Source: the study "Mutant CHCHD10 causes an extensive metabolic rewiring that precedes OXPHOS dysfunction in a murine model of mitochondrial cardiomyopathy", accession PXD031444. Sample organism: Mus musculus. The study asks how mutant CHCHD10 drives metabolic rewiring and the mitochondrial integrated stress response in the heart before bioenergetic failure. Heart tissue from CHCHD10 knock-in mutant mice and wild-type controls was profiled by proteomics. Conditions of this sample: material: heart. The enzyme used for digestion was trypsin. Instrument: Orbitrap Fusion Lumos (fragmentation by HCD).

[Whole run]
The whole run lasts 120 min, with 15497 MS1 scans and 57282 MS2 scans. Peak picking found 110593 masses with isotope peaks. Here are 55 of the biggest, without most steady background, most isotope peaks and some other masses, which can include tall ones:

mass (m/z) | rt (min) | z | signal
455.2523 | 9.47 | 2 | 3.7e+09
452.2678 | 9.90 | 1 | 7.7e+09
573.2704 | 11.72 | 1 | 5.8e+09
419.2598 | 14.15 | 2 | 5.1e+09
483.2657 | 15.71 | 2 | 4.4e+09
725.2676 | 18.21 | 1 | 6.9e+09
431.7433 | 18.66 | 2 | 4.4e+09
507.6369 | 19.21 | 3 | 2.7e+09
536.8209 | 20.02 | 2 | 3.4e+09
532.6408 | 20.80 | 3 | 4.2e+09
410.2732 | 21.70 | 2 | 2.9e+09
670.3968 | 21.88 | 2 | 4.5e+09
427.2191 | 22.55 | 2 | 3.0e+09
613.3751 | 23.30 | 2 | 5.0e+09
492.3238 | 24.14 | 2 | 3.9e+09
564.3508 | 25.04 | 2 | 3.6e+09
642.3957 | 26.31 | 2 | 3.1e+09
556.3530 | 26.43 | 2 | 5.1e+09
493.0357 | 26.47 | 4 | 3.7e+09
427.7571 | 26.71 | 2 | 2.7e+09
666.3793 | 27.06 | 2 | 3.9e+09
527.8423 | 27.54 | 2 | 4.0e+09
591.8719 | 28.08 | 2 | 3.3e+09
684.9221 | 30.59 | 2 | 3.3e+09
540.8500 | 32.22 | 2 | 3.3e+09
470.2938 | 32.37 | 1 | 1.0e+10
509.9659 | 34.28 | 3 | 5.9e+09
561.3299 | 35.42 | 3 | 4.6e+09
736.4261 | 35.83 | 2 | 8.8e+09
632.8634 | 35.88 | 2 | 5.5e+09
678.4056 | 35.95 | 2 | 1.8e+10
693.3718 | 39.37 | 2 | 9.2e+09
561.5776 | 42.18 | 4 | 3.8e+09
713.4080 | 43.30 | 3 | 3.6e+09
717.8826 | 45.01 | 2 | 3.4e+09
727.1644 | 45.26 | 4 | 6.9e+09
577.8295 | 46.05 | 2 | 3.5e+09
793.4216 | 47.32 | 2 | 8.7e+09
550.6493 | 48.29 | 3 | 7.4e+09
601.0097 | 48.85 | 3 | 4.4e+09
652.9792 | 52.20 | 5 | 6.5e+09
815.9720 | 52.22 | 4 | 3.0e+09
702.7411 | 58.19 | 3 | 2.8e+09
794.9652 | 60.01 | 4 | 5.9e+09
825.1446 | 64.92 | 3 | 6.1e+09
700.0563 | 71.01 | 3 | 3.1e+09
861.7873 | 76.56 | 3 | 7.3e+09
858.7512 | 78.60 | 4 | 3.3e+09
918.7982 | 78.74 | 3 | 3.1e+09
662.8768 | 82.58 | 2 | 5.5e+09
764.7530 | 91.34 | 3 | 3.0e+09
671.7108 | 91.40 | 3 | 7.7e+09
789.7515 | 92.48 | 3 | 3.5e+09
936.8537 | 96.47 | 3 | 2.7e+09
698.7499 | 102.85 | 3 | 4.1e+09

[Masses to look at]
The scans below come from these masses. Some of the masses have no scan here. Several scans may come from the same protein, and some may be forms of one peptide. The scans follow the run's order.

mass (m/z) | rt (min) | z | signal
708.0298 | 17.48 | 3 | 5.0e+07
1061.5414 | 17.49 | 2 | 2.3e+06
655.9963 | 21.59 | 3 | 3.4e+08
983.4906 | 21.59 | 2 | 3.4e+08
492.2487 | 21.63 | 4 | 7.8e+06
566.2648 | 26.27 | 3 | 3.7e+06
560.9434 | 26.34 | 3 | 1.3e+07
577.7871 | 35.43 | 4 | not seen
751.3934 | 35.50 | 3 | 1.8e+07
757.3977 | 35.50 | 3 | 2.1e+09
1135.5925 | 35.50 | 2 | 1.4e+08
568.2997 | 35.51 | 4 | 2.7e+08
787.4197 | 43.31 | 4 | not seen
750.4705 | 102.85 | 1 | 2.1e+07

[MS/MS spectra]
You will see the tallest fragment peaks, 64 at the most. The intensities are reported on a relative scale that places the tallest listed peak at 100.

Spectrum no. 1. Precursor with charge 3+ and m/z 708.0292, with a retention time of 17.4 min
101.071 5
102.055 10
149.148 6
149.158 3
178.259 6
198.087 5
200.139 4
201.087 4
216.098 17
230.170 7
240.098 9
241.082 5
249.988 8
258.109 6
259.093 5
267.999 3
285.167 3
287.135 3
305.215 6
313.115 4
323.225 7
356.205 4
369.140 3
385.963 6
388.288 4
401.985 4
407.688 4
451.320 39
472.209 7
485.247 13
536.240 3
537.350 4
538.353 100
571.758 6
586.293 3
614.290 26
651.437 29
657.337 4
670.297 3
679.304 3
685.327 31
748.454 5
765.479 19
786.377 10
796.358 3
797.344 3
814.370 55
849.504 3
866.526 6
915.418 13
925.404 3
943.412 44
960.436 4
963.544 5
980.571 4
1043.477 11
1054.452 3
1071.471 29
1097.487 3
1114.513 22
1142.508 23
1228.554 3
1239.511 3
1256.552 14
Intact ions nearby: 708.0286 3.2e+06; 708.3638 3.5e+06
ID: RQAEEAEEQANTNLSK(+304.21) [0.99]
Protein: Myosin-6 (Myh6, Q02566) (or a close relative)
Fragment matches: 451.320: y1, 538.353: y2, 651.437: y3, 765.479: y4, 866.526: y5, 980.571: y6, 285.167: b2, 356.205: b3, 485.247: b4, 614.290: b5, 685.327: b6, 814.370: b7, 407.688: b7++, 943.412: b8, 472.209: b8++, 1071.471: b9, 536.240: b9++, 1142.508: b10, 571.758: b10++, 1256.552: b11, 679.304: b12++, 748.454: y4-NH3, 849.504: y5-NH3, 963.544: y6-NH3, 796.358: b7-H2O, 797.344: b7-NH3, 925.404: b8-H2O, 1054.452: b9-NH3, 670.297: b12-H2O++, 586.293: a5, 786.377: a7, 915.418: a8, 1043.477: a9, 1114.513: a10, 1228.554: a11, 198.087: NT-H2O internal, 201.087: AE internal, 216.098: NT internal, 240.098: EQ-H2O internal, 241.082: EE-H2O internal, 258.109: EQ internal, 259.093: EE internal, 287.135: ANT internal, 101.071: immonium Q, 102.055: immonium E, 305.215: intact tag

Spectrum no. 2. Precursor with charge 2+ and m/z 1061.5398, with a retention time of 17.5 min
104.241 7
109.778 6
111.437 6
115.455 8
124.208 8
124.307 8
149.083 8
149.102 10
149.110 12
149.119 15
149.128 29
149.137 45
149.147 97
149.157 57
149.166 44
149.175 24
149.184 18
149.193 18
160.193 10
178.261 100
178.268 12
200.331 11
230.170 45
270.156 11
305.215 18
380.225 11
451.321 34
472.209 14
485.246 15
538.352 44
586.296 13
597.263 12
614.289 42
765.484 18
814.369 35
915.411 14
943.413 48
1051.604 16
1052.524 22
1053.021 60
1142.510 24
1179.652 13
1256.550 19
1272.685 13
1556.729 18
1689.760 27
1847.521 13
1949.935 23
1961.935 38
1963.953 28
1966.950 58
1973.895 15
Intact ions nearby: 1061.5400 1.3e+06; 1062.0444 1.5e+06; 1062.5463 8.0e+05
The same neutral mass as scan 1, at another charge and at about the same time. The peaks in common include scan 1's b7, b8, b8++, b10, b11, y1, y2 and y4.
ID: RQAEEAEEQANTNLSK(+304.21) [0.99]
Protein: Myosin-6 (Myh6, Q02566) (or a close relative)
Fragment matches: 451.321: y1, 538.352: y2, 765.484: y4, 1051.604: y7, 485.246: b4, 614.289: b5, 814.369: b7, 943.413: b8, 472.209: b8++, 1142.510: b10, 1256.550: b11, 597.263: b5-NH3, 586.296: a5, 915.411: a8, 1052.524: parent-H2O++, 1053.021: parent-NH3++, 305.215: intact tag

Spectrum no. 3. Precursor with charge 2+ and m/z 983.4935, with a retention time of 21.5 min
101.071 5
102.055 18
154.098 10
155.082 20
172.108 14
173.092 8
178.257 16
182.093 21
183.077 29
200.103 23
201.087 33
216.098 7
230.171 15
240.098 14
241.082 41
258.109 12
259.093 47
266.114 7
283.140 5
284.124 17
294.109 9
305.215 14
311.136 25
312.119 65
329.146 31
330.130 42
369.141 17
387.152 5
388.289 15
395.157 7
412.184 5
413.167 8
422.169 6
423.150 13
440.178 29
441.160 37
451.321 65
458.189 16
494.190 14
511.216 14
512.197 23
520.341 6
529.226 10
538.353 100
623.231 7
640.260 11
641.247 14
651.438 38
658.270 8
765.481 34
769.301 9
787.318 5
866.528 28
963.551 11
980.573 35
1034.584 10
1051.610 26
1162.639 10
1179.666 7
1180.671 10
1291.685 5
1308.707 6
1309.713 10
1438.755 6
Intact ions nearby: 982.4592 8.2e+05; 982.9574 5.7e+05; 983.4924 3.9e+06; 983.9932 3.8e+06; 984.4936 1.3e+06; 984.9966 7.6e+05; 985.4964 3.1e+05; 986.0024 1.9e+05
Against scan 2, the neutral mass is about 156.09 Da lighter. The peaks in common include that scan's y1, y2, y4 and y7. Moved by the same mass: that scan's b4 to 329.146 (b3 here), b5 to 458.189 (b4 here), b7 to 658.270 (b6 here), b8 to 787.318 (b7 here).
ID: QAEEAEEQANTNLSK(+304.21) [0.99]
Protein: Myosin-6 (Myh6, Q02566) (or a close relative)
Fragment matches: 451.321: y1, 538.353: y2, 651.438: y3, 765.481: y4, 866.528: y5, 980.573: y6, 1051.610: y7, 1179.666: y8, 1308.707: y9, 200.103: b2, 329.146: b3, 458.189: b4, 529.226: b5, 658.270: b6, 787.318: b7, 520.341: y2-H2O, 963.551: y6-NH3, 1034.584: y7-NH3, 1162.639: y8-NH3, 1291.685: y9-NH3, 182.093: b2-H2O, 183.077: b2-NH3, 311.136: b3-H2O, 312.119: b3-NH3, 440.178: b4-H2O, 441.160: b4-NH3, 511.216: b5-H2O, 512.197: b5-NH3, 640.260: b6-H2O, 641.247: b6-NH3, 769.301: b7-H2O, 101.071: a1, 172.108: a2, 173.092: AE-CO internal, 201.087: AE internal, 216.098: NT internal, 240.098: EQ-H2O internal, 241.082: EE-H2O internal, 258.109: EQ internal, 259.093: EE internal, 330.130: AEE internal, 369.141: EEQ-H2O internal, 387.152: EEQ internal, 102.055: immonium E, 305.215: intact tag, 1180.671: y8 M+1, 1309.713: y9 M+1

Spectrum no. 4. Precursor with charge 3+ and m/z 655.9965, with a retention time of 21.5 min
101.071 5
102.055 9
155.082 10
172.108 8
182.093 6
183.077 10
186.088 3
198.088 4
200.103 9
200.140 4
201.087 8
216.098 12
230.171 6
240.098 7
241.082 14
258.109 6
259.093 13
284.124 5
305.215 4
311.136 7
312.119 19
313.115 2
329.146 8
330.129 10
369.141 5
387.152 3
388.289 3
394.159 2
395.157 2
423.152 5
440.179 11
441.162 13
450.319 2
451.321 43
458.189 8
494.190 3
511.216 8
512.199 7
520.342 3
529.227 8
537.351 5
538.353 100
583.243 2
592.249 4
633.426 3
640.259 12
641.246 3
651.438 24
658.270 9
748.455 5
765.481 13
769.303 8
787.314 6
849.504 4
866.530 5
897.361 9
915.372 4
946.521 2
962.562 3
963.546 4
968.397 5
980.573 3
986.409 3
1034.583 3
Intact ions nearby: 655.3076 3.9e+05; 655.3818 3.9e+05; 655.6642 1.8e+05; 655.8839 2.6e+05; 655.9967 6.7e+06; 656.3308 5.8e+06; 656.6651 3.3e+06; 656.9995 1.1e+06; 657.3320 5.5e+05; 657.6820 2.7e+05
Same neutral mass as scan 3, in a different charge state and at about the same time. Recurring here: scan 3's b6, b7, y1, y2, y3, y4, y5 and y6.
ID: QAEEAEEQANTNLSK(+304.21) [0.99]
Protein: Myosin-6 (Myh6, Q02566) (or a close relative)
Fragment matches: 451.321: y1, 538.353: y2, 651.438: y3, 765.481: y4, 866.530: y5, 980.573: y6, 200.103: b2, 329.146: b3, 458.189: b4, 529.227: b5, 658.270: b6, 787.314: b7, 915.372: b8, 986.409: b9, 520.342: y2-H2O, 633.426: y3-H2O, 748.455: y4-NH3, 849.504: y5-NH3, 962.562: y6-H2O, 963.546: y6-NH3, 1034.583: y7-NH3, 182.093: b2-H2O, 183.077: b2-NH3, 311.136: b3-H2O, 312.119: b3-NH3, 440.179: b4-H2O, 441.162: b4-NH3, 511.216: b5-H2O, 512.199: b5-NH3, 640.259: b6-H2O, 641.246: b6-NH3, 769.303: b7-H2O, 897.361: b8-H2O, 968.397: b9-H2O, 101.071: a1, 172.108: a2, 186.088: AN internal, 198.088: NT-H2O internal, 201.087: AE internal, 216.098: NT internal, 240.098: EQ-H2O internal, 241.082: EE-H2O internal, 258.109: EQ internal, 259.093: EE internal, 330.129: AEE internal, 369.141: EEQ-H2O internal, 387.152: EEQ internal, 102.055: immonium E, 305.215: intact tag

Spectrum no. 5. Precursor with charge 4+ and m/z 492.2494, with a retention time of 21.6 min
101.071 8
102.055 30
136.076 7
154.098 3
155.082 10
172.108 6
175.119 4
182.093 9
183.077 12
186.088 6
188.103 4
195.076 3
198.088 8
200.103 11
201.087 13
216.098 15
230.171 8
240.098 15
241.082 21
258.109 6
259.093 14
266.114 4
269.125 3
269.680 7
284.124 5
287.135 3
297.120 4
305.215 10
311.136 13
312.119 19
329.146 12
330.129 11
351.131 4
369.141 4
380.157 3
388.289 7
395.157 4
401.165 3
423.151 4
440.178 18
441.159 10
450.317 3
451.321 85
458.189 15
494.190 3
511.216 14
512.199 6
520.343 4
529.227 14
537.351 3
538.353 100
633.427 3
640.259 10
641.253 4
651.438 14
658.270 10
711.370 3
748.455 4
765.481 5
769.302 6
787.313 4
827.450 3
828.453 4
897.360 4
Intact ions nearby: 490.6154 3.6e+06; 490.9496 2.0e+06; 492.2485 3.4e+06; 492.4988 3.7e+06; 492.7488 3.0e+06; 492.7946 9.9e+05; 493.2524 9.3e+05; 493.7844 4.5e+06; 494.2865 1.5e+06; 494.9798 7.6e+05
Same neutral mass as scan 4, at another charge and at about the same time. Recurring here: that scan's b4, b5, b6, b7, y1, y2, y3 and y4.
ID: QAEEAEEQANTNLSK(+304.21) [0.99]
Protein: Myosin-6 (Myh6, Q02566) (or a close relative)
Fragment matches: 451.321: y1, 538.353: y2, 269.680: y2++, 651.438: y3, 765.481: y4, 200.103: b2, 329.146: b3, 458.189: b4, 529.227: b5, 658.270: b6, 787.313: b7, 520.343: y2-H2O, 633.427: y3-H2O, 748.455: y4-NH3, 182.093: b2-H2O, 183.077: b2-NH3, 311.136: b3-H2O, 312.119: b3-NH3, 440.178: b4-H2O, 441.159: b4-NH3, 511.216: b5-H2O, 512.199: b5-NH3, 640.259: b6-H2O, 769.302: b7-H2O, 897.360: b8-H2O, 101.071: a1, 172.108: a2, 186.088: AN internal, 188.103: NT-CO internal, 198.088: NT-H2O internal, 201.087: AE internal, 216.098: NT internal, 240.098: EQ-H2O internal, 241.082: EE-H2O internal, 258.109: EQ internal, 259.093: EE internal, 269.125: ANT-H2O internal, 287.135: ANT internal, 330.129: AEE internal, 401.165: AEEA internal, 102.055: immonium E, 305.215: intact tag

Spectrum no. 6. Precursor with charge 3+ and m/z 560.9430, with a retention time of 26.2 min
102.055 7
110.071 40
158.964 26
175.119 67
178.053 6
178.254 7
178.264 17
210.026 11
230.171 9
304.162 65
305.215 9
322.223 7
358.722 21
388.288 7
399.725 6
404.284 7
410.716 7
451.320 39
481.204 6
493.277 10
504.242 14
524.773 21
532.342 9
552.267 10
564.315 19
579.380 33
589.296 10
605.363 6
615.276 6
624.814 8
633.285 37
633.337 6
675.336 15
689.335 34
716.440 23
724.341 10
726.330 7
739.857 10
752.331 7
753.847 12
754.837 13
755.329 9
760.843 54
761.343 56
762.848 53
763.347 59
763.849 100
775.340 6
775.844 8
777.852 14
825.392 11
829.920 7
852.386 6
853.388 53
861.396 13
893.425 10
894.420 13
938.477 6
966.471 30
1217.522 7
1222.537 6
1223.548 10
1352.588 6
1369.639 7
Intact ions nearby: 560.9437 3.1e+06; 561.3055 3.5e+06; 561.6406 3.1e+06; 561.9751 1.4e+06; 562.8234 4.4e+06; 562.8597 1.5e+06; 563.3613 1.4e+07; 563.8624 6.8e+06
ID: (+304.21)-VQHELDEAEER, carrying a sodium ion in place of a proton (+21.982 Da) at an undetermined site [0.90]
Protein: Myosin-6 (Myh6, Q02566) (or a close relative)
Fragment matches: 175.119: y1, 304.162: y2, 504.242: y4, 633.285: y5, 404.284: b1, 532.342: b2, 399.725: b4++, 524.773: b6++, 589.296: b7++, 624.814: b8++, 689.335: b9++, 615.276: y5-H2O, 102.055: immonium E, 110.071: immonium H, 305.215: intact tag

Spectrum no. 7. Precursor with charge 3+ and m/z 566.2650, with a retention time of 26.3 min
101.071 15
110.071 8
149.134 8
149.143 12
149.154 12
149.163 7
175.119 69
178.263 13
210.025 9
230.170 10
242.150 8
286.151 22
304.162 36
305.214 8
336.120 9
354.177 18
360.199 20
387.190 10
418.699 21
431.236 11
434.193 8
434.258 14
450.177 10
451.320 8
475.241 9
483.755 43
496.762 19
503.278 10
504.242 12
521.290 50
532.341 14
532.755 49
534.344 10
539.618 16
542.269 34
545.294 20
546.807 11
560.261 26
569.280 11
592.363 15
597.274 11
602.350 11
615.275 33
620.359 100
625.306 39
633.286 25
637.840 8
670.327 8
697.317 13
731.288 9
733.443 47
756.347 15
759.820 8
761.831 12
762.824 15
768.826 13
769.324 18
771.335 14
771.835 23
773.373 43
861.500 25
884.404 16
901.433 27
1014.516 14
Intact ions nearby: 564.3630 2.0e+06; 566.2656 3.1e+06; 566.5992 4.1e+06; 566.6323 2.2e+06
Against scan 6, this peptide measures about 15.97 Da heavier. Recurring here: that scan's b2, y1, y2, y4 and y5. Shifted by that mass, divided by the ion's charge: that scan's b6++ to 532.755, b7++ to 597.274, b9++ to 697.317.
ID: (+304.21)-VQHELDEAEER plus a calcium ion in place of two protons (+37.947 Da), site not determined [0.90]
Protein: Myosin-6 (Myh6, Q02566) (or a close relative)
Fragment matches: 175.119: y1, 304.162: y2, 504.242: y4, 633.286: y5, 532.341: b2, 418.699: b4++, 475.241: b5++, 532.755: b6++, 597.274: b7++, 697.317: b9++, 761.831: b10++, 286.151: y2-H2O, 615.275: y5-H2O, 731.288: y6-NH3, 560.261: parent-H2O+++, 101.071: immonium Q, 110.071: immonium H, 305.214: intact tag

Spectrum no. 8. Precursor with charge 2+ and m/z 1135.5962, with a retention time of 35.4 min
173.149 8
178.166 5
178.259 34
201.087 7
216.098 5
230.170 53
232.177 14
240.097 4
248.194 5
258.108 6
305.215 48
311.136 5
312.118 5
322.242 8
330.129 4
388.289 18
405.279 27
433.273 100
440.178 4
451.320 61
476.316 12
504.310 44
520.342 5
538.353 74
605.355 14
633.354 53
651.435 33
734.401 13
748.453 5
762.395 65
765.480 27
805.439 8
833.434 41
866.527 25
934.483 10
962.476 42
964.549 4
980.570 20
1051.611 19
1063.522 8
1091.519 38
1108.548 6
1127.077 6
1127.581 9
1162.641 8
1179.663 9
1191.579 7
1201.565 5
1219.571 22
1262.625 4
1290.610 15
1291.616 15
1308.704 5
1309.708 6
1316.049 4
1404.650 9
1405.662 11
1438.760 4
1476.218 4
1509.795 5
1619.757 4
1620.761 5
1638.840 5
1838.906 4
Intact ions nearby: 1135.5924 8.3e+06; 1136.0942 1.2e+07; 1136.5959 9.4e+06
Relative to scan 3, this peptide measures about 304.21 Da heavier. Shared peaks include that scan's y2, y3, y4, y5, y6, y7, y8 and y9. Shifted by that mass: scan 3's b2 to 504.310, b3 to 633.354, b4 to 762.395, b5 to 833.434, b6 to 962.476.
ID: (+304.21)-QAEEAEEQANTNLSK(+304.21) [0.99]
Protein: Myosin-6 (Myh6, Q02566) (or a close relative)
Fragment matches: 451.320: y1, 538.353: y2, 651.435: y3, 765.480: y4, 866.527: y5, 980.570: y6, 1051.611: y7, 1179.663: y8, 1308.704: y9, 433.273: b1, 504.310: b2, 633.354: b3, 762.395: b4, 833.434: b5, 962.476: b6, 1091.519: b7, 1219.571: b8, 1290.610: b9, 1404.650: b10, 1619.757: b12, 520.342: y2-H2O, 748.453: y4-NH3, 1162.641: y8-NH3, 1201.565: b8-H2O, 405.279: a1, 476.316: a2, 605.355: a3, 734.401: a4, 805.439: a5, 934.483: a6, 1063.522: a7, 1191.579: a8, 1262.625: a9, 1127.077: parent-NH3++, 201.087: AE internal, 216.098: NT internal, 240.097: EQ-H2O internal, 258.108: EQ internal, 312.118: AEE-H2O internal, 330.129: AEE internal, 305.215: intact tag, 1127.581: parent-NH3++ M+1, 1291.616: b9 M+1, 1309.708: y9 M+1, 1405.662: b10 M+1, 1620.761: b12 M+1

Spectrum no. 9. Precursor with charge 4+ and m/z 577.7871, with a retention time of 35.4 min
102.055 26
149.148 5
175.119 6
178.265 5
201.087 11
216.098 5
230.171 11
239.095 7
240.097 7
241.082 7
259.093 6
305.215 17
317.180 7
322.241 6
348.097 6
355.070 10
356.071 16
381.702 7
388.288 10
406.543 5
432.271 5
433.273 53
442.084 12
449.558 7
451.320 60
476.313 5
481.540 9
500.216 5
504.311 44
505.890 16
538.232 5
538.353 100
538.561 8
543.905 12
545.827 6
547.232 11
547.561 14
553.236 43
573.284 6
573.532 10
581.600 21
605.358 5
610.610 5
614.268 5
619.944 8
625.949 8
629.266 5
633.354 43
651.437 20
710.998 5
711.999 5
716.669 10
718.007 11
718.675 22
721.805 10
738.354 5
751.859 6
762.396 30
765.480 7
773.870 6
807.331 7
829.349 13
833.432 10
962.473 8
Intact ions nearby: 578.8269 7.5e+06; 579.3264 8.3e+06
Relative to scan 8, this peptide measures about 37.94 Da heavier. The peaks in common include scan 8's b3, b4, b5, b6, y1, y2, y3 and y4.
ID: (+304.21)-QAEEAEEQANTNLSK(+304.21), carrying a calcium ion in place of two protons (+37.947 Da) at an undetermined site [0.90]
Protein: Myosin-6 (Myh6, Q02566) (or a close relative)
Fragment matches: 451.320: y1, 538.353: y2, 651.437: y3, 765.480: y4, 738.354: y10++, 773.870: y11++, 433.273: b1, 504.311: b2, 633.354: b3, 762.396: b4, 833.432: b5, 962.473: b6, 476.313: a2, 605.358: a3, 573.284: parent-H2O++++, 573.532: parent-NH3++++, 201.087: AE internal, 216.098: NT internal, 241.082: EE-H2O internal, 259.093: EE internal, 102.055: immonium E, 305.215: intact tag

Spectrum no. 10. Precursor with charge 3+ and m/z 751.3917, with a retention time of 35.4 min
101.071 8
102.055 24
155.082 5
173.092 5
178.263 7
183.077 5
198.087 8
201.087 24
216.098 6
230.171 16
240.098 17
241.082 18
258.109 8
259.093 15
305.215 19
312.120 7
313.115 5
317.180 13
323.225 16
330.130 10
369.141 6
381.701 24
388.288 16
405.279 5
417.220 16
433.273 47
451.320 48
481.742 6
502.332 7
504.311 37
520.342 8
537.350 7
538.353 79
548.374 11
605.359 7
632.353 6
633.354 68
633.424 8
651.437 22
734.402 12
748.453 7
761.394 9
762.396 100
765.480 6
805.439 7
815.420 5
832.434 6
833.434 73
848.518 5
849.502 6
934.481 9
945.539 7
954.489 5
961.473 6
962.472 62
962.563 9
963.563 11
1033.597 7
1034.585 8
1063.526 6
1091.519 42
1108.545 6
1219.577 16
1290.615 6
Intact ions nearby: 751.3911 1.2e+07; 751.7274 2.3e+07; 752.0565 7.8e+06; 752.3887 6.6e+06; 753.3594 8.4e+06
Relative to scan 8, this peptide measures about 18.02 Da lighter. Recurring here: scan 8's b6, b7, b8, b9, y1, y2, y3 and y4. Moved by the same mass: scan 8's y5 to 848.518, y6 to 962.563, y7 to 1033.597.
ID: (+304.21)-QAEEAEEQANT(-18.01)NLSK(+304.21) [0.90]
Protein: Myosin-6 (Myh6, Q02566) (or a close relative)
Fragment matches: 451.320: y1, 538.353: y2, 651.437: y3, 765.480: y4, 848.518: y5, 962.563: y6, 1033.597: y7, 433.273: b1, 504.311: b2, 633.354: b3, 762.396: b4, 833.434: b5, 962.472: b6, 1091.519: b7, 1219.577: b8, 1290.615: b9, 520.342: y2-H2O, 633.424: y3-H2O, 748.453: y4-NH3, 945.539: y6-NH3, 815.420: b5-H2O, 405.279: a1, 605.359: a3, 734.402: a4, 805.439: a5, 934.481: a6, 1063.526: a7, 173.092: AE-CO internal, 183.077: AE-H2O internal, 198.087: NT(-18.01) internal, 201.087: AE internal, 240.098: EQ-H2O internal, 241.082: EE-H2O internal, 258.109: EQ internal, 259.093: EE internal, 312.120: AEE-H2O internal, 330.130: AEE internal, 101.071: immonium Q, 102.055: immonium E, 305.215: intact tag, 963.563: y6 M+1

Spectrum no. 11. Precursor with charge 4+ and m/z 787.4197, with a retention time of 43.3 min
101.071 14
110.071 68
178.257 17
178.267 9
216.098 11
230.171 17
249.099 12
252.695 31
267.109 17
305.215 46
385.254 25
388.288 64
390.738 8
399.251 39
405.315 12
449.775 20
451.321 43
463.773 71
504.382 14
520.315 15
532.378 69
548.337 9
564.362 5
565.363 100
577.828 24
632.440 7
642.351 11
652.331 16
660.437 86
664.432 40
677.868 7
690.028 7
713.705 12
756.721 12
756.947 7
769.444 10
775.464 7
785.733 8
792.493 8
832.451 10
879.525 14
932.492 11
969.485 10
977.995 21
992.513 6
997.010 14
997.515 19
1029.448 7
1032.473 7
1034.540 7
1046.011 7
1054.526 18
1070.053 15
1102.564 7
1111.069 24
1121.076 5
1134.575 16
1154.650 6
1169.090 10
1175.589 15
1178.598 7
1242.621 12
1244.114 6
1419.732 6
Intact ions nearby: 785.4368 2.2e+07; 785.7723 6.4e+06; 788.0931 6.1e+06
ID: K(+304.21)VQHELDEAEERADIAESQVNK(+304.21) [0.98]
Protein: Myosin-6 (Myh6, Q02566) (or a close relative)
Fragment matches: 451.321: y1, 565.363: y2, 664.432: y3, 792.493: y4, 879.525: y5, 832.451: y12++, 932.492: y14++, 997.010: y15++, 1054.526: y16++, 1111.069: y17++, 1175.589: y18++, 1244.114: y19++, 532.378: b2, 660.437: b3, 399.251: b4++, 463.773: b5++, 520.315: b6++, 1154.650: b7, 577.828: b7++, 642.351: b8++, 677.868: b9++, 977.995: b14++, 652.331: b14+++, 1034.540: b15++, 690.028: b15+++, 1070.053: b16++, 713.705: b16+++, 1134.575: b17++, 756.721: b17+++, 785.733: b18+++, 548.337: y2-NH3, 775.464: y4-NH3, 1046.011: y16-NH3++, 1102.564: y17-NH3++, 390.738: b4-NH3++, 969.485: b14-NH3++, 1169.090: b18-H2O++, 405.315: a1, 504.382: a2, 632.440: a3, 216.098: SQ internal, 249.099: HE-H2O internal, 267.109: HE internal, 101.071: immonium Q, 110.071: immonium H, 305.215: intact tag, 997.515: y15++ M+1

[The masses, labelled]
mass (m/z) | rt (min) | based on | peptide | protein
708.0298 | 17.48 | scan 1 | RQAEEAEEQANTNLSK(+304.21) | Myh6 (or a close relative)
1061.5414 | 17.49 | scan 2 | RQAEEAEEQANTNLSK(+304.21) | Myh6 (or a close relative)
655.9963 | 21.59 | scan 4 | QAEEAEEQANTNLSK(+304.21) | Myh6 (or a close relative)
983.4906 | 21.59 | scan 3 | QAEEAEEQANTNLSK(+304.21) | Myh6 (or a close relative)
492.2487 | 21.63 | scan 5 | QAEEAEEQANTNLSK(+304.21) | Myh6 (or a close relative)
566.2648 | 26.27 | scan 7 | (+304.21)-VQHELDEAEER, carrying a calcium ion in place of two protons (+37.947 Da) at an undetermined site | Myh6 (or a close relative)
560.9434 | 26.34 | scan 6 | (+304.21)-VQHELDEAEER + a sodium ion in place of a proton (+21.982 Da) (site open) | Myh6 (or a close relative)
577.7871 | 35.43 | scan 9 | (+304.21)-QAEEAEEQANTNLSK(+304.21) with a calcium ion in place of two protons (+37.947 Da); the site is not settled | Myh6 (or a close relative)
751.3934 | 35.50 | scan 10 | (+304.21)-QAEEAEEQANT(-18.01)NLSK(+304.21) | Myh6 (or a close relative)
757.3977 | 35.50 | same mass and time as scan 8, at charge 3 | (+304.21)-QAEEAEEQANTNLSK(+304.21) | Myh6 (or a close relative)
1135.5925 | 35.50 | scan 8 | (+304.21)-QAEEAEEQANTNLSK(+304.21) | Myh6 (or a close relative)
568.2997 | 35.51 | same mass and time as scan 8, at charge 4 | (+304.21)-QAEEAEEQANTNLSK(+304.21) | Myh6 (or a close relative)
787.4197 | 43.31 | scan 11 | K(+304.21)VQHELDEAEERADIAESQVNK(+304.21) | Myh6 (or a close relative)
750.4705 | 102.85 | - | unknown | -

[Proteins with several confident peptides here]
- Scans 1, 2, 3, 4, 5, 6, 7, 8, 9, 10 and 11: 4 peptides of Myosin-6 (Myh6, Q02566). These scans cover residues 1882-1897 and 1900-1921 of its 1938 residues. Each could also come from a close relative.